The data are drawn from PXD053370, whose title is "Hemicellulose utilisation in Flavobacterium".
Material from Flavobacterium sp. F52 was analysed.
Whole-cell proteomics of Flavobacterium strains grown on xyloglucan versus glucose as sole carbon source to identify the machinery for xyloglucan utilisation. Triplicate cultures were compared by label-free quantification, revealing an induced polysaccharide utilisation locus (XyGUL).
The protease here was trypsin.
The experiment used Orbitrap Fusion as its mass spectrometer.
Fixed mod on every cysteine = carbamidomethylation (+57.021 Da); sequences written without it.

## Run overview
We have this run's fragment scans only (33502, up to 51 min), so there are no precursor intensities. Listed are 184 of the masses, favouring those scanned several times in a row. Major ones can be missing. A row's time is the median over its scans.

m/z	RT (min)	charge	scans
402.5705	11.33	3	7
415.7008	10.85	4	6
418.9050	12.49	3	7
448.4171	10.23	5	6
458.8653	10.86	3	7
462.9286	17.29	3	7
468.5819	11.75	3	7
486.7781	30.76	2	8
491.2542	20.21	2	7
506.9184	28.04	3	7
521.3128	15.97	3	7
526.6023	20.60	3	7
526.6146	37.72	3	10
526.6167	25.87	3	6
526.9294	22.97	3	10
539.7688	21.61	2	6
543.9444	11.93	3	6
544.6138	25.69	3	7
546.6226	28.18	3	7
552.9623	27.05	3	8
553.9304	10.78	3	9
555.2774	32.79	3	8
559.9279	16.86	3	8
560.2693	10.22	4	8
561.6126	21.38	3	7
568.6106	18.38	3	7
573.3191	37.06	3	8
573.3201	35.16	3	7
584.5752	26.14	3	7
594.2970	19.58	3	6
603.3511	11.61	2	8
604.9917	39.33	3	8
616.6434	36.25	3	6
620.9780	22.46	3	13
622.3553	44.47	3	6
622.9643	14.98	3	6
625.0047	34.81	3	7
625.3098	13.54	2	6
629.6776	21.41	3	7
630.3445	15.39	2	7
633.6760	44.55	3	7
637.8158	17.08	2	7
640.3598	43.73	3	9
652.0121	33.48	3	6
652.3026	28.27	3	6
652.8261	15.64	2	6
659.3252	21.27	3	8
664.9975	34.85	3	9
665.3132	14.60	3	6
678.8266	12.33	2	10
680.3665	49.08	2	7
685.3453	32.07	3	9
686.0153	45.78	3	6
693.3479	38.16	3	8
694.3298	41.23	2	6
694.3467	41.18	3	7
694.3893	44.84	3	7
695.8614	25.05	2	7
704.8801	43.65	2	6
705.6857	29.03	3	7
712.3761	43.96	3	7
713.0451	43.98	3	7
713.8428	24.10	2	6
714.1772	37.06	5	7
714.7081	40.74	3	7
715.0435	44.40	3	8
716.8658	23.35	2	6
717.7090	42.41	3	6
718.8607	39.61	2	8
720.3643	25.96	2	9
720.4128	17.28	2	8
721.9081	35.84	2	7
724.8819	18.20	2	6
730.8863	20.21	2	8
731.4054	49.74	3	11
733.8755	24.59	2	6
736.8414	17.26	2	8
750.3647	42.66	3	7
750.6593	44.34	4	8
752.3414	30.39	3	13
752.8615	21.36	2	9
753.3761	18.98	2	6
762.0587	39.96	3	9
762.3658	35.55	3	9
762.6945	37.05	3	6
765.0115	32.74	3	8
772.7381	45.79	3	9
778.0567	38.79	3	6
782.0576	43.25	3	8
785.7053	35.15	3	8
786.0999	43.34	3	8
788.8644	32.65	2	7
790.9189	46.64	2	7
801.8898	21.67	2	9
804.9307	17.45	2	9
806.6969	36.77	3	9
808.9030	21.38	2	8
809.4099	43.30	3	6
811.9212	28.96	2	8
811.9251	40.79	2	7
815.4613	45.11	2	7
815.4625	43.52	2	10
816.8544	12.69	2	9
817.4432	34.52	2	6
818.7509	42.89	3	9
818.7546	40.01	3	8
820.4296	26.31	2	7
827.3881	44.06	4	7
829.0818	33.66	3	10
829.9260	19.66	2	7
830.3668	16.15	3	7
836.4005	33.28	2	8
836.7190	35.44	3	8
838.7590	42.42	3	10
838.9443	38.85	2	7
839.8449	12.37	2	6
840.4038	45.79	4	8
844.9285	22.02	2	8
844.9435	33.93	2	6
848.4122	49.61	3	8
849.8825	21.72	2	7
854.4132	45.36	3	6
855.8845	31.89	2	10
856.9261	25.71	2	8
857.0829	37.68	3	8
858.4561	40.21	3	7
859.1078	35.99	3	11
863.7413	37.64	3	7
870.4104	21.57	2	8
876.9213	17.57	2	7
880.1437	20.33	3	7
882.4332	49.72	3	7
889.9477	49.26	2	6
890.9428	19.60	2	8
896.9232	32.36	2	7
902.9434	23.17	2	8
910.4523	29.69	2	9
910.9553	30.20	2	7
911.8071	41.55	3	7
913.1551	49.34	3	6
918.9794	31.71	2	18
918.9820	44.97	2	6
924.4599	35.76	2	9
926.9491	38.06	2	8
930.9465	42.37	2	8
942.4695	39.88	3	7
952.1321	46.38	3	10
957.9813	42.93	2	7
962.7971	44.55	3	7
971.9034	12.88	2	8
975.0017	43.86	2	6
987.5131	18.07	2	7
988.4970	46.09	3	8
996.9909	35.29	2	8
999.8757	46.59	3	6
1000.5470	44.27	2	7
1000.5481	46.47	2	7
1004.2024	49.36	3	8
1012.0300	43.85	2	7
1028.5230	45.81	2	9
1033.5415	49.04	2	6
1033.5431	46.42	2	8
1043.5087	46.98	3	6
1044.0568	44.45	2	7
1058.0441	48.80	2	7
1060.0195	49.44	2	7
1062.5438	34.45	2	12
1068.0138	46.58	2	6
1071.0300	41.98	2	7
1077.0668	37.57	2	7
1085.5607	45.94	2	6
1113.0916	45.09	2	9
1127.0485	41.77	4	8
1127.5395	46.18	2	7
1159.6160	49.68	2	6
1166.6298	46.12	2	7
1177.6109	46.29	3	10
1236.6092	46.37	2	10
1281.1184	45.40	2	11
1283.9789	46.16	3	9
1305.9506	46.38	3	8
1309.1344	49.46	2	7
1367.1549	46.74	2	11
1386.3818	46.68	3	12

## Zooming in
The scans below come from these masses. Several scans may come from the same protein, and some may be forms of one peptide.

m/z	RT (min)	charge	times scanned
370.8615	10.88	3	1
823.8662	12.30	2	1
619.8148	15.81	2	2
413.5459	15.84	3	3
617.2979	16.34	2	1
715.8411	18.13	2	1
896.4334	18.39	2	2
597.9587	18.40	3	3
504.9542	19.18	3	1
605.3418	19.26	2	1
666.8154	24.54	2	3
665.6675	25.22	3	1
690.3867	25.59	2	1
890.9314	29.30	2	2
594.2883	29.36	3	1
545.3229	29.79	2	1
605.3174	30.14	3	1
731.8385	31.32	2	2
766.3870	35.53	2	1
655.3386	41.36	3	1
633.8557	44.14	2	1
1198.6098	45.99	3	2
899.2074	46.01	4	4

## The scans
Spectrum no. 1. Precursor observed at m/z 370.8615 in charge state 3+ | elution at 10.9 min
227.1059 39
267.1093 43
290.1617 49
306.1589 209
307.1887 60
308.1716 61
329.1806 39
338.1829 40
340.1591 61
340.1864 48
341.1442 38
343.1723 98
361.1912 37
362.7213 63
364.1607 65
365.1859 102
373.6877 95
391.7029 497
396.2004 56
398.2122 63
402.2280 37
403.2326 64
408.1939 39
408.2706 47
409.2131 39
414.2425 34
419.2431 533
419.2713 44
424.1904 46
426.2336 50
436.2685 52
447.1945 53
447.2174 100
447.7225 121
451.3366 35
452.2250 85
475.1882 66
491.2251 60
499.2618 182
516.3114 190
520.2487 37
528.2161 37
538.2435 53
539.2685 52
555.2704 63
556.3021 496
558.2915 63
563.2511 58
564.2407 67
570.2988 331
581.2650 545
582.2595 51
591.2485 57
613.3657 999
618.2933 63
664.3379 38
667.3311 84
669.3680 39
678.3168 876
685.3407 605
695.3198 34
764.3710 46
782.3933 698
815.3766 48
Assignments: 306.16 y2 +MR, 419.24 y3 +I, 556.30 y4 +H, 685.34 y5 +E, 343.17 y5++, 782.39 y6 +P, 391.70 y6++, 329.18 b3 +KAE, 426.23 b4 +P, 555.27 b5 +E, 539.27 y4-NH3, 667.33 y5-H2O, 447.22 y7-H2O++, 409.21 b4-NH3, 538.24 b5-NH3, 365.19 precursor-NH3+++, 267.11 int(EH), 364.16 int(PEH)
Candidate: KAEPEHIMR, firm
Source protein: Cysteine--tRNA ligase (cysS, A0ABY0LMX5, Flavobacterium anhuiense)

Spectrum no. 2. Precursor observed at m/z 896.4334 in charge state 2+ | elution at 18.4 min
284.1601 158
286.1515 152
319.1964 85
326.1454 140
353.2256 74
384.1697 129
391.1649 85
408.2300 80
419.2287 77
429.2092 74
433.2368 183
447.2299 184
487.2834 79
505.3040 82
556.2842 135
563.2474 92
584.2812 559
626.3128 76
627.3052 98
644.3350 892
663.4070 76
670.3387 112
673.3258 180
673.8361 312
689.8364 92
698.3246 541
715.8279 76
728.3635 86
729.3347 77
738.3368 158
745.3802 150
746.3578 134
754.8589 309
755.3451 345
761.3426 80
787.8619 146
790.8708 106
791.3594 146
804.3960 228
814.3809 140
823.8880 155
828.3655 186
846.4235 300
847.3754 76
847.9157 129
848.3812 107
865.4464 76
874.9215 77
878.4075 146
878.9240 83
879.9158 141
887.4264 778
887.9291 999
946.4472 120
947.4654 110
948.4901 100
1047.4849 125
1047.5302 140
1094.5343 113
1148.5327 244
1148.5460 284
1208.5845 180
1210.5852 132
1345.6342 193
Assignments: 319.20 y3 +TAK, 433.24 y4 +N, 644.34 y6 +PN, 745.38 y7 +T, 846.42 y8 +T, 947.47 y9 +T, 1094.53 y10 +F, 1208.58 y11 +N, 1345.63 y12 +H, 673.33 y12++, 754.86 y13++ +Y, 804.40 y14++ +V, 847.92 y15++ +S, 284.16 b3 +PSV, 447.23 b4 +Y, 584.28 b5 +H, 698.32 b6 +N, 946.45 b8 +FT, 1047.48 b9 +T, 1148.53 b10 +T, 787.86 b14++, 627.31 y6-NH3, 728.36 y7-NH3, 429.21 b4-H2O, 828.37 b7-NH3, 814.38 b15-H2O++, 419.23 a4, 556.28 a5, 887.43 precursor-H2O++, 887.93 precursor-NH3++, 326.15 int(PNN)
Candidate: PSVYHNFTTTPNNTAK, firm

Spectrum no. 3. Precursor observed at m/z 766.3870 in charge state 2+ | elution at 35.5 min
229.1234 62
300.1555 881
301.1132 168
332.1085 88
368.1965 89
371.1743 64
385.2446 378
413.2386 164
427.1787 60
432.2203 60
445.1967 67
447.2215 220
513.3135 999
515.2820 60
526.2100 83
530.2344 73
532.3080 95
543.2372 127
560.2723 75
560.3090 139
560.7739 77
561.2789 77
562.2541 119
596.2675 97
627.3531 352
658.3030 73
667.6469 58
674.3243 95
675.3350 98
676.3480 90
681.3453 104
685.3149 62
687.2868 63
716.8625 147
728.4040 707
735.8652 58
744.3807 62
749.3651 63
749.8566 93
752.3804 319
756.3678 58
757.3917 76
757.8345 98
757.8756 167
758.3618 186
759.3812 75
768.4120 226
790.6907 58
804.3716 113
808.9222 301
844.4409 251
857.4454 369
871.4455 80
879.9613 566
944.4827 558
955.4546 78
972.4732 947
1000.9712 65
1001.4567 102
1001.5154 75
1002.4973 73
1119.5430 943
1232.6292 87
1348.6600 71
Assignments: 513.31 y4, 627.35 y5 +N, 728.40 y6 +T, 857.45 y7 +E, 972.47 y8 +D, 1119.54 y9 +F, 560.27 y9++, 1232.63 y10 +I, 674.32 y11++ +D, 300.16 b3 +IAD, 413.24 b4 +I, 560.31 b5 +F, 675.34 b6 +D, 804.37 b7 +E, 955.45 y8-NH3, 1001.46 b9-H2O, 385.24 a4, 757.39 precursor-H2O++, 757.88 precursor-NH3++, 447.22 int(ADIF), 560.77 y9++ isotope, 561.28 y9++ 2nd isotope
Candidate: IADIFDETNPQLR, firm

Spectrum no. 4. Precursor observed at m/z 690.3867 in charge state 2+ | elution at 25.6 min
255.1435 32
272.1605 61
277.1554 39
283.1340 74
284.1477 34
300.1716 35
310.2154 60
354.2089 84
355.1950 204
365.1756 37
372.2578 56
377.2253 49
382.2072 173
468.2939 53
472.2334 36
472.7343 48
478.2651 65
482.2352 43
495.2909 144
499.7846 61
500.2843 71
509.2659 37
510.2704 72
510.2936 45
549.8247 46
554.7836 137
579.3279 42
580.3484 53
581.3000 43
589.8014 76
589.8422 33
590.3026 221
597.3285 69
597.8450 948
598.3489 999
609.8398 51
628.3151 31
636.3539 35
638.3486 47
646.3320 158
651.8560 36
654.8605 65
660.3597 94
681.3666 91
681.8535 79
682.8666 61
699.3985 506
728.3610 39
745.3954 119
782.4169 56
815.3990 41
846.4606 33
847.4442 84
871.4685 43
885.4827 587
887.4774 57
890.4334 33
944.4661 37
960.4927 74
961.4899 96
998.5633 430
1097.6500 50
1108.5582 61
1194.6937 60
Assignments: 372.26 y3 +KPK, 598.35 y5 +PE, 699.40 y6 +T, 885.48 y7 +W, 998.56 y8 +L, 499.78 y8++, 1097.65 y9 +V, 1194.69 y10 +P, 597.85 y10++, 654.86 y11++ +N, 382.21 b4, 495.29 b5 +L, 681.37 b6 +W, 782.42 b7 +T, 580.35 y5-H2O, 365.18 b4-NH3, 478.27 b5-NH3, 255.14 a3, 300.17 int(LW), 355.20 int(PEK), 500.28 int(VLWT)
Candidate: ANPVLWTPEKPK, firm
Source protein: Beta-glucuronidase (SAMN02927916_3793, A0ABY0M0K4, Flavobacterium anhuiense)
Looks chimeric with: SLAFNTVHGSFAK, 2+, precursor 689.86. Ions: 272.16 b3, 509.27 y5, 646.33 y6, 745.40 y7

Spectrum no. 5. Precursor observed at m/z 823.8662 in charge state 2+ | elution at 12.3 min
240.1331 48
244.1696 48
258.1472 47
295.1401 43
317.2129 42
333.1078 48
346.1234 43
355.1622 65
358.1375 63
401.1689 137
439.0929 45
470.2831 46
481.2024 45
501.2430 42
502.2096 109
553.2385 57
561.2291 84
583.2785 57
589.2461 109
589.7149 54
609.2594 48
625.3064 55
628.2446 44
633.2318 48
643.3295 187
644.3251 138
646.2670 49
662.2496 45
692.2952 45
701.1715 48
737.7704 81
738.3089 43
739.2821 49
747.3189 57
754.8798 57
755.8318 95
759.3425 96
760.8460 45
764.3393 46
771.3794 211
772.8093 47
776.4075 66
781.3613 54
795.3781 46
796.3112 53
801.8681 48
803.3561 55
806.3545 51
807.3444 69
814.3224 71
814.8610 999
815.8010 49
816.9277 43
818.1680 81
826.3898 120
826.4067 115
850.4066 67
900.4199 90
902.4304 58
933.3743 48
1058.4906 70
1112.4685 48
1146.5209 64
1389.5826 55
Assignments: 244.17 y2 +PK, 643.33 y7, 771.38 y9 +GA, 900.42 y10 +E, 501.24 y11++ +T, 1058.49 y12 +G, 1389.58 y15 +DES, 759.34 y16++ +K, 258.15 b2 +EK, 502.21 b4 +DE, 589.25 b5 +S, 646.27 b6 +G, 747.32 b7 +T, 933.37 b9 +EG, 240.13 b2-H2O, 355.16 b3-H2O, 814.86 precursor-H2O++
Candidate: EKDESGTEGAGGGPMPK, firm

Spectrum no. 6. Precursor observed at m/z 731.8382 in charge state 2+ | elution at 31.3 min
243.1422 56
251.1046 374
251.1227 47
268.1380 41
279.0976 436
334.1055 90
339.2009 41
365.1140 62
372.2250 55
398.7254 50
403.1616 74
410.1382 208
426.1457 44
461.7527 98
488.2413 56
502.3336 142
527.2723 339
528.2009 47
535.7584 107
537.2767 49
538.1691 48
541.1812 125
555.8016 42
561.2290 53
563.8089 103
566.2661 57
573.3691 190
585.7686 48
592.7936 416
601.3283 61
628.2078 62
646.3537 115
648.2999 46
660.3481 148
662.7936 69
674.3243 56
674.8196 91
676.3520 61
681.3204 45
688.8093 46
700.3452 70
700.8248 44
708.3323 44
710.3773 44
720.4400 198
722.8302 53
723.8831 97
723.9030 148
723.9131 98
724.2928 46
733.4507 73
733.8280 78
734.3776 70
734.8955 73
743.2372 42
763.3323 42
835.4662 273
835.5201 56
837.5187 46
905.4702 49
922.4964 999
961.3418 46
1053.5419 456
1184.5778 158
Assignments: 502.33 y4, 573.37 y5 +A, 720.44 y6 +F, 835.47 y7 +D, 922.50 y8 +S, 461.75 y8++, 1053.54 y9 +M, 527.27 y9++, 1184.58 y10 +M, 592.79 y10++, 674.32 y11++ +Y, 279.10 b2 +DY, 410.14 b3 +M, 541.18 b4 +M, 628.21 b5 +S, 743.24 b6 +D, 961.34 b8 +FA, 372.23 y3-NH3, 905.47 y8-NH3, 251.10 a2, 722.83 precursor-H2O++, 334.11 int(MSD)
Candidate: DYMMSDFALNKK, firm
Source protein: Putative outer membrane protein (NU08_1077, A0A444W344, Flavobacterium anhuiense)

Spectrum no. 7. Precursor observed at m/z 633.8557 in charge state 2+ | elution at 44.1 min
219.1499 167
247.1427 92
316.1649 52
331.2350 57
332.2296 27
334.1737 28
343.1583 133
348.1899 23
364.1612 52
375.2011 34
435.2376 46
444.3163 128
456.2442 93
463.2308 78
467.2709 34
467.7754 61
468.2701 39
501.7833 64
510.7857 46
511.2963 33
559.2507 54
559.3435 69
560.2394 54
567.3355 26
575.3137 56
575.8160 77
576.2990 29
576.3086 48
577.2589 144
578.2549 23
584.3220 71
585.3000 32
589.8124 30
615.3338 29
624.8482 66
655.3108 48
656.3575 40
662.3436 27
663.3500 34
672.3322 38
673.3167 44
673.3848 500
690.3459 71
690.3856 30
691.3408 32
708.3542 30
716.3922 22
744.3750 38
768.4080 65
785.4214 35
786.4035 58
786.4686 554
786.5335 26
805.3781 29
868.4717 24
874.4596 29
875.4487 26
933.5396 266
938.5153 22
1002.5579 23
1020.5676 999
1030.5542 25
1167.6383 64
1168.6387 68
Assignments: 331.24 y3 +LAK, 444.32 y4 +L, 559.34 y5 +D, 673.38 y6 +N, 786.47 y7 +L, 933.54 y8 +F, 467.27 y8++, 1020.57 y9 +S, 510.79 y9++, 1167.64 y10 +F, 584.32 y10++, 247.14 b2 +VF, 334.17 b3 +S, 656.36 y6-NH3, 1002.56 y9-H2O, 501.78 y9-H2O++, 575.31 y10-H2O++, 316.16 b3-H2O, 463.23 b4-H2O, 576.31 b5-H2O, 691.34 b6-NH3, 805.38 b7-H2O, 219.15 a2, 624.85 precursor-H2O++, 343.16 int(LND), 348.19 int(SFL), 375.20 int(FLN), 456.24 int(LNDL), 575.82 y10-H2O++ isotope, 1168.64 y10 isotope
Candidate: VFSFLNDLLAK, firm
Source protein: Peptidyl-dipeptidase Dcp (SAMN02927916_3538, A0ABY0LZG6, Flavobacterium anhuiense)

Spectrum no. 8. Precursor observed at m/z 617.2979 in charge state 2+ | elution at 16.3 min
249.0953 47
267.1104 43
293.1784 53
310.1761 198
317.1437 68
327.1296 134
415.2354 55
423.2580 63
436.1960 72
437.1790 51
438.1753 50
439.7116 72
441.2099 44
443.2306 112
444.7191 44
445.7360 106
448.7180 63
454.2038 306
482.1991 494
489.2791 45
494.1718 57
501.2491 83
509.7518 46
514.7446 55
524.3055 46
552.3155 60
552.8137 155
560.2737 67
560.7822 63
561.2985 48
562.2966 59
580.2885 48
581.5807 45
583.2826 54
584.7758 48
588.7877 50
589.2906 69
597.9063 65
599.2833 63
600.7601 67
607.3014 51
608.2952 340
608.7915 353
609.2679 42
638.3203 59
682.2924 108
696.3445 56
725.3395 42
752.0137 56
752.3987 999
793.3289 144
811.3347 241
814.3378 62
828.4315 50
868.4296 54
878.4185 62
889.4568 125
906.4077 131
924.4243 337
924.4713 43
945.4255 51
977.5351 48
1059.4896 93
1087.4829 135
Assignments: 310.18 y2 +YK, 423.26 y3 +L, 524.31 y4 +T, 752.40 y6 +PM, 889.46 y7 +H, 509.75 y8++ +E, 560.27 y9++ +T, 588.79 y10++ +G, 482.20 b5, 811.33 b8 +PMT, 924.42 b9 +L, 1087.48 b10 +Y, 638.32 y5-NH3, 327.13 b4-H2O, 793.33 b8-H2O, 906.41 b9-H2O, 454.20 a5, 1059.49 a10, 608.30 precursor-H2O++, 608.79 precursor-NH3++, 443.23 int(PMTL), 589.29 y10++ isotope
Candidate: GGTEHPMTLYK, firm
Source protein: Peptidyl-dipeptidase Dcp (SAMN02927916_3538, A0ABY0LZG6, Flavobacterium anhuiense)

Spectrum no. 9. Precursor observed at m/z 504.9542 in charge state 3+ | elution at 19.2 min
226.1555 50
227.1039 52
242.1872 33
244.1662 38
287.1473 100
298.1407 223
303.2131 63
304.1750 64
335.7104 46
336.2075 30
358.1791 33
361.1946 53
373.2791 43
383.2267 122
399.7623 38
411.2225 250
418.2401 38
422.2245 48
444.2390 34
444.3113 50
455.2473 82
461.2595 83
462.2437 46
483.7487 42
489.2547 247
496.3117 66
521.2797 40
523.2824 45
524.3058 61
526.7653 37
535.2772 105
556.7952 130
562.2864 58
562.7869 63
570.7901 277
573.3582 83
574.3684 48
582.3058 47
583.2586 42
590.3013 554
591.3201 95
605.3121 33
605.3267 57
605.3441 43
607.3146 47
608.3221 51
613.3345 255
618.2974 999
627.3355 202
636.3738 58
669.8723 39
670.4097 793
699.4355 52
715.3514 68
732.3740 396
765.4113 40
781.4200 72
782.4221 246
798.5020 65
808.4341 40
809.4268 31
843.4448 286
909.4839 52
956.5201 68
Assignments: 373.28 y3 +LLK, 444.31 y4 +A, 573.36 y5 +E, 670.41 y6 +P, 335.71 y6++, 798.50 y7 +K, 399.76 y7++, 605.34 y11++, 304.18 b2 +FR, 361.19 b3 +G, 489.25 b4 +Q, 618.30 b5 +E, 715.35 b6 +P, 358.18 b6++, 843.44 b7 +K, 422.22 b7++, 535.28 b9++ +PE, 570.79 b10++ +A, 627.34 b11++ +L, 242.19 y2-H2O, 287.15 b2-NH3, 462.24 b8-NH3++, 526.77 b9-NH3++, 461.26 a4, 590.30 a5, 226.16 int(PK), 227.10 int(EP), 298.14 int(PEA), 411.22 int(PEAL), 523.28 int(PKPEA), 524.31 int(PEALL)
Candidate: FRGQEPKPEALLK, firm
Source protein: Peptidyl-dipeptidase Dcp (SAMN02927916_3538, A0ABY0LZG6, Flavobacterium anhuiense)

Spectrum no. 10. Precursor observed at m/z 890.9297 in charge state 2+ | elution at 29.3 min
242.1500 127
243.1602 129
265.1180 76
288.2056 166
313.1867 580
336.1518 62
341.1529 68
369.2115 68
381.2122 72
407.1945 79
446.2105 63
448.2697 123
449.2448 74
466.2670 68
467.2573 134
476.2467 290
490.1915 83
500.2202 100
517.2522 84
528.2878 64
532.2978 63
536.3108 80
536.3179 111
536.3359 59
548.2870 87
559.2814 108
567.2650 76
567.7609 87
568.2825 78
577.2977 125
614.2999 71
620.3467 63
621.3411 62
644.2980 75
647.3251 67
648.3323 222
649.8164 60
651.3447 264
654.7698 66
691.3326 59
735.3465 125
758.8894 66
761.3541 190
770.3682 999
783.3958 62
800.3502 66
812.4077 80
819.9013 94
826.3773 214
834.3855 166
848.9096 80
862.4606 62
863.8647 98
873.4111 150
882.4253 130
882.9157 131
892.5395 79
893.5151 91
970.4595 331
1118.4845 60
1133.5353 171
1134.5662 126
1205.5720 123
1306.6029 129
Assignments: 536.32 y4, 651.34 y5 +D, 970.46 y8 +GFD, 1133.54 y9 +Y, 567.27 y9++, 834.39 y14++, 242.15 b2 +IQ, 313.19 b3 +A, 476.25 b4 +Y, 577.30 b5 +T, 648.33 b6 +A, 644.30 y11-H2O++, 761.35 y13-H2O++, 559.28 b5-H2O, 882.43 precursor-NH3++, 265.12 int(YT), 336.15 int(AYT), 407.19 int(AYTA)
Candidate: IQAYTAYGFDDNKFK, tentative; or LQAYTAYGFDDNKFK, tentative
Source protein: Putative outer membrane protein (NU08_1077, A0A444W344, Flavobacterium anhuiense)

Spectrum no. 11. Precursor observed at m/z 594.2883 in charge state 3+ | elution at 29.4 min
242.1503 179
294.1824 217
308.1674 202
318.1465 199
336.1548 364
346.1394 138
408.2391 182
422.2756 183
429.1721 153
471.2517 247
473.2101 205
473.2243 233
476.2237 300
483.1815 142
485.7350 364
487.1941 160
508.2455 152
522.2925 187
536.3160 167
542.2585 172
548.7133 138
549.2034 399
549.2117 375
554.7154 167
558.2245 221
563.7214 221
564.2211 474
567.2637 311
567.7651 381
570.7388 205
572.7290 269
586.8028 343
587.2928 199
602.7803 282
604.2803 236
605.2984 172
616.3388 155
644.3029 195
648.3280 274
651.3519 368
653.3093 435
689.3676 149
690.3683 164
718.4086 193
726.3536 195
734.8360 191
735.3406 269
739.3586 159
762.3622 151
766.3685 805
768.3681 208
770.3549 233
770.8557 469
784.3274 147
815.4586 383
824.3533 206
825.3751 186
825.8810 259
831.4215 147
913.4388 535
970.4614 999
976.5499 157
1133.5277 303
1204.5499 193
Assignments: 294.18 y2 +FK, 422.28 y3 +K, 536.32 y4 +N, 651.35 y5 +D, 766.37 y6 +D, 913.44 y7 +F, 970.46 y8 +G, 485.74 y8++, 1133.53 y9 +Y, 567.26 y9++, 1204.55 y10 +A, 602.78 y10++, 653.31 y11++ +T, 734.84 y12++ +Y, 770.35 y13++ +A, 242.15 b2 +IQ, 648.33 b6, 644.30 y11-H2O++, 825.38 y14-H2O++, 825.88 y14-NH3++, 735.34 b13-H2O++, 318.15 int(AYT-H2O), 336.15 int(AYT), 567.77 y9++ isotope
Candidate: IQAYTAYGFDDNKFK, tentative; or LQAYTAYGFDDNKFK, tentative
Source protein: Putative outer membrane protein (NU08_1077, A0A444W344, Flavobacterium anhuiense)

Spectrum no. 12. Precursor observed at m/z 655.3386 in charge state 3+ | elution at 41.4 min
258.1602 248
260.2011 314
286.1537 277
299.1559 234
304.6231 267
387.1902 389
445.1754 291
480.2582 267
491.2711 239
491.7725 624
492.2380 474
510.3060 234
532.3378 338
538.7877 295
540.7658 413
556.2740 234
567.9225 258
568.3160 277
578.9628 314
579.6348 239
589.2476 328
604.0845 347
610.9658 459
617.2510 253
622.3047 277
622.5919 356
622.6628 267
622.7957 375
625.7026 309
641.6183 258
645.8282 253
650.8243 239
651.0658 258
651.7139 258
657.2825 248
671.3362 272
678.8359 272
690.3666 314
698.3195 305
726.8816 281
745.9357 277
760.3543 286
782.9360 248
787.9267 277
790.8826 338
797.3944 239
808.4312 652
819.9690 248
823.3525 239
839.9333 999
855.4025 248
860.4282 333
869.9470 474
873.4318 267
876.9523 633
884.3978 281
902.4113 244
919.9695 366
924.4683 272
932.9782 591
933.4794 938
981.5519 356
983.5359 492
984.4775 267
Assignments: 260.20 y2 +LK, 981.55 y8, 491.27 y8++, 839.93 y14++, 932.98 y15++ +W, 286.15 b2 +VW, 855.40 b7, 492.24 b8++ +Q, 540.77 b9++ +P, 622.30 b10++ +Y, 924.47 y15-NH3++, 258.16 a2, 933.48 y15++ isotope
Candidate: VWIDHGFQPYNFSLLK, good

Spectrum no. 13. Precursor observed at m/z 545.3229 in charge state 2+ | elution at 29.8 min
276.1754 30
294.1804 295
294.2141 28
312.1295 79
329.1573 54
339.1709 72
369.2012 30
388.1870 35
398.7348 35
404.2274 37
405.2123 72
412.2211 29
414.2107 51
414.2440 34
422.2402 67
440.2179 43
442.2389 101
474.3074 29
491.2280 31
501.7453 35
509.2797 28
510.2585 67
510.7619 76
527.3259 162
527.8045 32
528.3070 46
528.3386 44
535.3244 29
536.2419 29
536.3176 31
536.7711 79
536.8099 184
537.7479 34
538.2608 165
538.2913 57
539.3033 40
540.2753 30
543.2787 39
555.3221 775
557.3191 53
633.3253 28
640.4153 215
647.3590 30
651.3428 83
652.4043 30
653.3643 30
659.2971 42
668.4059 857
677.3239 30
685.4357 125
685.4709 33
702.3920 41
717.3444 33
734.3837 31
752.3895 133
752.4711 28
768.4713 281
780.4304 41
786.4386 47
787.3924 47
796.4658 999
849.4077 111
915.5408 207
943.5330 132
Assignments: 294.18 y2 +FK, 422.24 y3 +Q, 535.32 y4 +L, 329.16 b3 +GRD, 442.24 b4 +L, 555.32 b5 +L, 668.41 b6 +L, 796.47 b7 +Q, 398.73 b7++, 943.53 b8 +F, 404.23 y3-H2O, 405.21 y3-NH3, 312.13 b3-NH3, 538.29 b5-NH3, 414.24 a4, 527.33 a5, 640.42 a6, 768.47 a7, 915.54 a8, 536.32 precursor-H2O++, 536.81 precursor-NH3++
Candidate: GRDLLLQFK, firm

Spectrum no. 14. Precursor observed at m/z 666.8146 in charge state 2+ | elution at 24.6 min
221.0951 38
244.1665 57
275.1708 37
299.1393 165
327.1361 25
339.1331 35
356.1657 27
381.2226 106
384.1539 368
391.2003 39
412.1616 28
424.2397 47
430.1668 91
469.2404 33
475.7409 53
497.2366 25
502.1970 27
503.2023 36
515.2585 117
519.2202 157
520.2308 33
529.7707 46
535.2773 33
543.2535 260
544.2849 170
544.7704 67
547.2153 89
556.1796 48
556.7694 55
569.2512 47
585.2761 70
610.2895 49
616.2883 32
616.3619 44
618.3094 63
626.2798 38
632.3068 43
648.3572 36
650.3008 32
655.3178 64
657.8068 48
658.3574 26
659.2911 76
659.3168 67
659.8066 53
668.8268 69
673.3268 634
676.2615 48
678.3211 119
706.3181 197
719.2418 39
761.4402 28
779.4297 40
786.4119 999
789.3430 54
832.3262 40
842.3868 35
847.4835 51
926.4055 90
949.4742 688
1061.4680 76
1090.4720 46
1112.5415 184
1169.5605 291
Assignments: no ion series assigned
Candidate: no confident match

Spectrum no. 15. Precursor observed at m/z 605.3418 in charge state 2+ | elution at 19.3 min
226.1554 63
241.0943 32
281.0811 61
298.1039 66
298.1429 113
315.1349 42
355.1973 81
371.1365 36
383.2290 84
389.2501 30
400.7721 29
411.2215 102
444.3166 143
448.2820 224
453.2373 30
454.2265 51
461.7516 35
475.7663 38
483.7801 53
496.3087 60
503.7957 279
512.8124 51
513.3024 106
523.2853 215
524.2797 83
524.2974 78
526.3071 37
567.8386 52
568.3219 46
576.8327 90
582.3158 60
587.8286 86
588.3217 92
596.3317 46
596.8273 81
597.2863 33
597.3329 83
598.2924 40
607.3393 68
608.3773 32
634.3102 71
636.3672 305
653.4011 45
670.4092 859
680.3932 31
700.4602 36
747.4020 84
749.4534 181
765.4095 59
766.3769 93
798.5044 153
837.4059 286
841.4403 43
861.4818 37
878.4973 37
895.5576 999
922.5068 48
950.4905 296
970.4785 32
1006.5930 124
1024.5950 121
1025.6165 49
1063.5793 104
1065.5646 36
Relative to scan 9, the neutral mass is about 303.17 Da lighter. The peaks in common include scan 9's y4, y6 and y7.
Assignments: 444.32 y4, 670.41 y6 +PE, 798.50 y7 +K, 895.56 y8 +P, 448.28 y8++, 1024.60 y9 +E, 576.83 y10++ +Q, 766.38 b7, 837.41 b8 +A, 950.49 b9 +L, 1063.58 b10 +L, 1006.59 y9-H2O, 503.80 y9-H2O++, 568.32 y10-NH3++, 298.10 b3-NH3, 523.29 b10-H2O++, 596.83 precursor-NH3++, 226.16 int(PK), 355.20 int(EPK), 411.22 int(PEAL), 636.37 int(PKPEAL), 597.33 precursor-NH3++ isotope
Candidate: GQEPKPEALLK, firm
Source protein: Peptidyl-dipeptidase Dcp (SAMN02927916_3538, A0ABY0LZG6, Flavobacterium anhuiense)

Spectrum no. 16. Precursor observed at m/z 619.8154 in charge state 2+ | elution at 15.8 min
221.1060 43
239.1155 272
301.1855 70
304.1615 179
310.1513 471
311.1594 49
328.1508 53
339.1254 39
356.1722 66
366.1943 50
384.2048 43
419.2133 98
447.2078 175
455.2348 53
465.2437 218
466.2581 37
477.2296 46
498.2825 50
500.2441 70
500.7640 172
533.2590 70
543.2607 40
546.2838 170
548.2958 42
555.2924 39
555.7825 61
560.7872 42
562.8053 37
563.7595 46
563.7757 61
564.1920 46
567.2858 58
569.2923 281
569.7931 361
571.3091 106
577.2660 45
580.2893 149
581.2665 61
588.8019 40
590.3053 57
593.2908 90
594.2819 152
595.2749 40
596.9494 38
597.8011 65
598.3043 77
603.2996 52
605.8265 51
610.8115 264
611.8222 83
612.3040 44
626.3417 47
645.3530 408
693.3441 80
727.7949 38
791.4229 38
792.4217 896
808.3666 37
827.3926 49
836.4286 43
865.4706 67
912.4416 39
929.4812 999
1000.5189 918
Assignments: 304.16 y2 +ER, 546.28 y4 +LE, 645.35 y5 +V, 792.42 y6 +F, 929.48 y7 +H, 465.24 y7++, 1000.52 y8 +A, 500.76 y8++, 569.29 y9++ +H, 239.12 b2 +TH, 310.15 b3 +A, 447.21 b4 +H, 594.28 b5 +F, 693.34 b6 +V, 912.44 y7-NH3, 560.79 y9-NH3++, 221.11 b2-H2O, 419.21 a4, 610.81 precursor-H2O++, 356.17 int(AHF), 384.20 int(HFV), 569.79 y9++ isotope
Candidate: THAHFVLEER, firm
Source protein: Peptidyl-dipeptidase Dcp (SAMN02927916_3538, A0ABY0LZG6, Flavobacterium anhuiense)

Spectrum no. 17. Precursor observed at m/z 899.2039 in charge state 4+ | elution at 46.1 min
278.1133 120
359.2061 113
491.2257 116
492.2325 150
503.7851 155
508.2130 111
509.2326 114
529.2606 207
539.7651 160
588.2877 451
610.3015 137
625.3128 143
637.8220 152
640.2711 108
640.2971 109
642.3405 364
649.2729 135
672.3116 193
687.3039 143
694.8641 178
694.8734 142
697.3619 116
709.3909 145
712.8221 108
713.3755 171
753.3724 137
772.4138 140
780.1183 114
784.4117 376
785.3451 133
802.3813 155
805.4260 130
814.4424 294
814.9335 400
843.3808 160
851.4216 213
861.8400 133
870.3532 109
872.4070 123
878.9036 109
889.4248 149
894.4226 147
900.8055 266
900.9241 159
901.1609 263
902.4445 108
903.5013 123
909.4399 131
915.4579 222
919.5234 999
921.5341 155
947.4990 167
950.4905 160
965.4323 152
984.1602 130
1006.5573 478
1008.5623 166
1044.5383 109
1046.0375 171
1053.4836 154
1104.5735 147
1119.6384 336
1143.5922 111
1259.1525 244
Assignments: 709.39 y6, 919.52 y8 +PL, 1006.56 y9 +S, 503.79 y9++, 1119.64 y10 +L, 814.44 y14++, 529.26 b5, 642.34 b6 +I, 713.38 b7 +A, 784.41 b8 +A, 915.46 b9 +M, 805.43 y14-H2O++, 625.31 b6-NH3
Candidate: ITEANIAAMYPVIADEYTPFYTLSPLQASYIK, good

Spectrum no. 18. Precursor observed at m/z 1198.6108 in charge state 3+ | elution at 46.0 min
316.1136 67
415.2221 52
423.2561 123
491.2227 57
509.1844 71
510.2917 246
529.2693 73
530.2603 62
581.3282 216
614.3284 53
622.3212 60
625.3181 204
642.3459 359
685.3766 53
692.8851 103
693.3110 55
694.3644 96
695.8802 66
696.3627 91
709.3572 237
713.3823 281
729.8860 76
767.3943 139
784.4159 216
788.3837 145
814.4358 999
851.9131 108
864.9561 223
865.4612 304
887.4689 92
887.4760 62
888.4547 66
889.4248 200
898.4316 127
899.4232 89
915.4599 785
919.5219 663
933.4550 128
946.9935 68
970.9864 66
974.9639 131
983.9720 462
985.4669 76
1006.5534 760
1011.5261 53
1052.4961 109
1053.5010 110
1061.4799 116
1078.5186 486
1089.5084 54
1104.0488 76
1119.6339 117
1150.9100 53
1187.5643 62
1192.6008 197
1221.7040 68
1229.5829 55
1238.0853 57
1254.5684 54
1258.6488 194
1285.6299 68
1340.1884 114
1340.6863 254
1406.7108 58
Same neutral mass as scan 17, in a different charge state and at about the same time. The peaks in common include that scan's b6, b7, b8, b9, y8, y9, y10 and y14++.
Assignments: 423.26 y3 +YIK, 510.29 y4 +S, 581.33 y5 +A, 919.52 y8 +PLQ, 1006.55 y9 +S, 1119.63 y10 +L, 814.44 y14++, 864.96 y15++ +T, 1104.05 y19++, 1258.65 y22++ +PVI, 1340.19 y23++ +Y, 415.22 b4, 529.27 b5 +N, 642.35 b6 +I, 713.38 b7 +A, 784.42 b8 +A, 915.46 b9 +M, 1078.52 b10 +Y, 625.32 b6-NH3, 696.36 b7-NH3, 767.39 b8-NH3, 898.43 b9-NH3, 1061.48 b10-NH3, 887.47 a9, 1192.60 precursor-H2O+++, 316.11 int(ADE), 509.18 int(DEYT), 622.32 int(PFYTL), 709.36 int(PFYTLS), 865.46 y15++ isotope, 1340.69 y23++ isotope
Candidate: ITEANIAAMYPVIADEYTPFYTLSPLQASYIK, firm

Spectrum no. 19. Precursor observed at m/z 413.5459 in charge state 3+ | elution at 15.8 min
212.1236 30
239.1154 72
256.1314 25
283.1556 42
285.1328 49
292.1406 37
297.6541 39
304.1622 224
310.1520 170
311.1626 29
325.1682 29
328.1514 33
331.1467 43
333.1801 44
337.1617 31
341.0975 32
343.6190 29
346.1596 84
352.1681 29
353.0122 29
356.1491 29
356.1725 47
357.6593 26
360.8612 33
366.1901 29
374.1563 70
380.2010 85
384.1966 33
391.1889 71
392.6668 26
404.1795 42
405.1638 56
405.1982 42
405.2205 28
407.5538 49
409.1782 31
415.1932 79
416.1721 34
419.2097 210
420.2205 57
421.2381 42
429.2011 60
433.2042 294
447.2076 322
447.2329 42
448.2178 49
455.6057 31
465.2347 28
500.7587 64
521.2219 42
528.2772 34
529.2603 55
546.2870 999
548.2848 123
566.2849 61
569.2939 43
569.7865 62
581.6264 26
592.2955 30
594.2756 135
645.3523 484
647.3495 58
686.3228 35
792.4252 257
Same neutral mass as scan 16, at another charge and at about the same time. The peaks in common include scan 16's b4, b5, y2, y4, y5, y6, y8++ and y9++.
Assignments: 304.16 y2 +ER, 433.20 y3 +E, 546.29 y4 +L, 645.35 y5 +V, 792.43 y6 +F, 500.76 y8++ +AH, 569.29 y9++ +H, 239.12 b2 +TH, 310.15 b3 +A, 447.21 b4 +H, 594.28 b5 +F, 415.19 y3-H2O, 416.17 y3-NH3, 528.28 y4-H2O, 529.26 y4-NH3, 292.14 b3-H2O, 429.20 b4-H2O, 566.28 a5, 285.13 int(HF), 346.16 int(HAH), 356.17 int(AHF)
Candidate: THAHFVLEER, firm
Source protein: Peptidyl-dipeptidase Dcp (SAMN02927916_3538, A0ABY0LZG6, Flavobacterium anhuiense)

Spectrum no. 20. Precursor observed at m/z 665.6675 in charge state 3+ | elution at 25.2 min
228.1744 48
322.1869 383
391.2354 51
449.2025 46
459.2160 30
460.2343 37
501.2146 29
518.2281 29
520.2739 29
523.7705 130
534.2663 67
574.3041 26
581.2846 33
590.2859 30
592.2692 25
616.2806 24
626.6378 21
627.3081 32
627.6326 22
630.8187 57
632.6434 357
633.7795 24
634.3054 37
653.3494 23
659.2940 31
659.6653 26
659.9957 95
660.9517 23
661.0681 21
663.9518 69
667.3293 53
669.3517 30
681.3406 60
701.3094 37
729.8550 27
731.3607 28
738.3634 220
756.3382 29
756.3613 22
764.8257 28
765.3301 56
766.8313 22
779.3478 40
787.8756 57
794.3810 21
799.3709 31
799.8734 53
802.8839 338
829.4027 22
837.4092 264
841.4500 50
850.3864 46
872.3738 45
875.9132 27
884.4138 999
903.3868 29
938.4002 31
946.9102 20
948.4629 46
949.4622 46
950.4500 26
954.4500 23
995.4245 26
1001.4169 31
Assignments: 322.19 y2 +FR, 534.27 y4 +PD, 523.77 y8++, 581.28 y9++ +D, 630.82 y10++ +V, 681.34 y11++ +T, 738.36 y12++ +N, 802.88 y13++ +E, 884.41 y14++ +Y, 948.46 y15++ +K, 632.64 y15+++, 391.24 b3 +VKY, 520.27 b4 +E, 949.46 b8, 837.41 b14++, 729.86 y12-NH3++, 659.67 precursor-H2O+++, 660.00 precursor-NH3+++
Candidate: VKYENTVDNERIPDFR, firm

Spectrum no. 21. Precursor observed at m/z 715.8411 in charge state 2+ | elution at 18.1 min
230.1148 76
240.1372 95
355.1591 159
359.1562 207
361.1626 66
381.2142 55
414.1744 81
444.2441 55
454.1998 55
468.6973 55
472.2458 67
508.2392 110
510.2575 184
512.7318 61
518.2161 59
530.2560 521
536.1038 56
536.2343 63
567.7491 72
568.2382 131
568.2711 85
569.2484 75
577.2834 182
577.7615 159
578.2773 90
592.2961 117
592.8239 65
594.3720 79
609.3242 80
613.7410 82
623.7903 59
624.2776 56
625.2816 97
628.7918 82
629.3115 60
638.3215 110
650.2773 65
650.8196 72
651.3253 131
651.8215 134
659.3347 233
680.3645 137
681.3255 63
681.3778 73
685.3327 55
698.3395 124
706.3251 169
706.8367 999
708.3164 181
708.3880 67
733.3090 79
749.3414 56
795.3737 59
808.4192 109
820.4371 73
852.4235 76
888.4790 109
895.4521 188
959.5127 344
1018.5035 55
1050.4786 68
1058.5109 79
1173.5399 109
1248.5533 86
Assignments: 381.21 y3 +AYK, 510.26 y4 +E, 609.32 y5 +V, 680.36 y6 +A, 808.42 y7 +Q, 895.45 y8 +S, 1058.51 y9 +Y, 1173.54 y10 +D, 651.33 y11++ +K, 536.23 b4, 1050.48 b9, 592.30 y5-NH3, 578.28 y10-H2O++, 240.14 b2-H2O, 355.16 b3-H2O, 518.22 b4-H2O, 733.31 b6-H2O, 508.24 a4, 706.84 precursor-H2O++, 651.82 y11++ isotope
Candidate: EKDYSQAVEAYK, firm

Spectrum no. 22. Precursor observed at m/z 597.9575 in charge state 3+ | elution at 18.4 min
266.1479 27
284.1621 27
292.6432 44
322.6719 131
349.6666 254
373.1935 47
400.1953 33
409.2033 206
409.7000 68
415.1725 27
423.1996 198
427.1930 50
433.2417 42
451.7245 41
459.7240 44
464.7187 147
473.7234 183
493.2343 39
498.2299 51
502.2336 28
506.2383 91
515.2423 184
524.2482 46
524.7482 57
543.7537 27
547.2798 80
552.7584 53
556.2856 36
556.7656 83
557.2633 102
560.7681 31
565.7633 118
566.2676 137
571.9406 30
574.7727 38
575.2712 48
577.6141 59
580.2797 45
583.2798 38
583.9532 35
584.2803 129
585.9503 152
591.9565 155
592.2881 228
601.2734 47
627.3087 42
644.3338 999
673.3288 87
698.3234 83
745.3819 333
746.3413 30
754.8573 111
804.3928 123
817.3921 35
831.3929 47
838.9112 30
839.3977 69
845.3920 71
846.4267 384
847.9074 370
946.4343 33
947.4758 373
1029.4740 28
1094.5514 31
Same neutral mass as scan 2, at another charge and at about the same time. The peaks in common include scan 2's y7, y8, y9, y10, y12++, y13++, y14++ and y15++.
Assignments: 433.24 y4, 547.28 y5 +N, 644.33 y6 +P, 322.67 y6++, 745.38 y7 +T, 373.19 y7++, 846.43 y8 +T, 947.48 y9 +T, 1094.55 y10 +F, 673.33 y12++ +HN, 754.86 y13++ +Y, 804.39 y14++ +V, 847.91 y15++ +S, 284.16 b3 +PSV, 584.28 b5 +YH, 292.64 b5++, 698.32 b6 +N, 349.67 b6++, 845.39 b7 +F, 423.20 b7++, 946.43 b8 +T, 473.72 b8++, 524.25 b9++ +T, 574.77 b10++ +T, 627.31 y6-NH3, 746.34 y13-NH3++, 838.91 y15-H2O++, 839.40 y15-NH3++, 266.15 b3-H2O, 566.27 b5-H2O, 464.72 b8-H2O++, 1029.47 b9-H2O, 515.24 b9-H2O++, 565.76 b10-H2O++, 556.29 a5, 817.39 a7, 591.96 precursor-H2O+++, 592.29 precursor-NH3+++, 400.20 int(VYH), 415.17 int(YHN), 427.19 int(TPNN), 498.23 int(PNNTA), 524.75 b9++ isotope, 575.27 b10++ isotope
Candidate: PSVYHNFTTTPNNTAK, firm

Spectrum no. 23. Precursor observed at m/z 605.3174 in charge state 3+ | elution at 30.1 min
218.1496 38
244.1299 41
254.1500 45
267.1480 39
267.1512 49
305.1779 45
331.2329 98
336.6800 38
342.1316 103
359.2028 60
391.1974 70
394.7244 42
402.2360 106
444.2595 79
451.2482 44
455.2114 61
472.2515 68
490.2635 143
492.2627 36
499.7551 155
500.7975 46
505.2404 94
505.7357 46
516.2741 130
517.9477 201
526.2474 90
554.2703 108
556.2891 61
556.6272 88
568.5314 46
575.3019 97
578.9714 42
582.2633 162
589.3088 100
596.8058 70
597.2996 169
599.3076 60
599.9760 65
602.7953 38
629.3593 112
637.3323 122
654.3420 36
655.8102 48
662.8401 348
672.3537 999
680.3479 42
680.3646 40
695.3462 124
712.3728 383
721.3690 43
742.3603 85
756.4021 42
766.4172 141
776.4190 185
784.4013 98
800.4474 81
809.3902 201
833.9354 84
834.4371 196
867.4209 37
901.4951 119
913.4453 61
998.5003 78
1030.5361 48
Assignments: 218.15 y2 +AK, 331.23 y3 +L, 575.30 y5 +ED, 672.35 y6 +P, 336.68 y6++, 800.45 y7 +K, 901.50 y8 +T, 451.25 y8++, 1030.54 y9 +E, 589.31 y10++ +F, 662.84 y11++ +F, 712.37 y12++ +V, 776.42 y13++ +K, 517.95 y13+++, 833.94 y14++ +D, 556.29 y14+++, 391.20 b3 +FDK, 490.26 b4 +V, 637.33 b5 +F, 784.40 b6 +F, 913.45 b7 +E, 742.36 b12++, 654.34 y6-H2O, 472.25 b4-H2O, 756.40 a6, 599.31 precursor-H2O+++, 244.13 int(DK), 455.21 int(PEDL), 526.25 int(PEDLA), 556.63 y14+++ isotope
Candidate: FDKVFFETKPEDLAK, firm

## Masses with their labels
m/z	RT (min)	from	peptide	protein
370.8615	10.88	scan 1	KAEPEHIMR	cysS
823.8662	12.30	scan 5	EKDESGTEGAGGGPMPK	-
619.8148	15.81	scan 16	THAHFVLEER	Peptidyl-dipeptidase Dcp (A0ABY0LZG6)
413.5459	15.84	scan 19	THAHFVLEER	Peptidyl-dipeptidase Dcp (A0ABY0LZG6)
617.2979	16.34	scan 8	GGTEHPMTLYK	Peptidyl-dipeptidase Dcp (A0ABY0LZG6)
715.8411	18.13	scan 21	EKDYSQAVEAYK	-
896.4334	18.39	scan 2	PSVYHNFTTTPNNTAK	-
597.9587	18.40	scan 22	PSVYHNFTTTPNNTAK	-
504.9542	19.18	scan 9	FRGQEPKPEALLK	Peptidyl-dipeptidase Dcp (A0ABY0LZG6)
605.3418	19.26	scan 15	GQEPKPEALLK	Peptidyl-dipeptidase Dcp (A0ABY0LZG6)
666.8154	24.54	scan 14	not assigned	-
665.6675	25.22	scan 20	VKYENTVDNERIPDFR	-
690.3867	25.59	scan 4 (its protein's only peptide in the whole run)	ANPVLWTPEKPK	Beta-glucuronidase (A0ABY0M0K4) (rests on one peptide)
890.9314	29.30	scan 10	IQAYTAYGFDDNKFK (I or L uncertain)	Putative outer membrane protein (A0A444W344)
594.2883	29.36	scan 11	IQAYTAYGFDDNKFK (I or L uncertain)	Putative outer membrane protein (A0A444W344)
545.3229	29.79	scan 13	GRDLLLQFK	-
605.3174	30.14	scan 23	FDKVFFETKPEDLAK	-
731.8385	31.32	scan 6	DYMMSDFALNKK	Putative outer membrane protein (A0A444W344)
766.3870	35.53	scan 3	IADIFDETNPQLR	-
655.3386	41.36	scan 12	VWIDHGFQPYNFSLLK	-
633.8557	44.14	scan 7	VFSFLNDLLAK	Peptidyl-dipeptidase Dcp (A0ABY0LZG6)
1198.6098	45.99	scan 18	ITEANIAAMYPVIADEYTPFYTLSPLQASYIK	-
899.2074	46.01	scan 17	ITEANIAAMYPVIADEYTPFYTLSPLQASYIK	-

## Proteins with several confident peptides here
- Scans 6, 10 and 11: 2 peptides of Putative outer membrane protein (NU08_1077, A0A444W344, Flavobacterium anhuiense). These scans cover residues 343-354 and 484-498 of its 833 residues.
- Scans 7, 8, 9, 15, 16 and 19: 5 peptides of Peptidyl-dipeptidase Dcp (SAMN02927916_3538, A0ABY0LZG6, Flavobacterium anhuiense). These scans cover residues 276-285, 293-303, 646-656 and 658-670 of its 675 residues.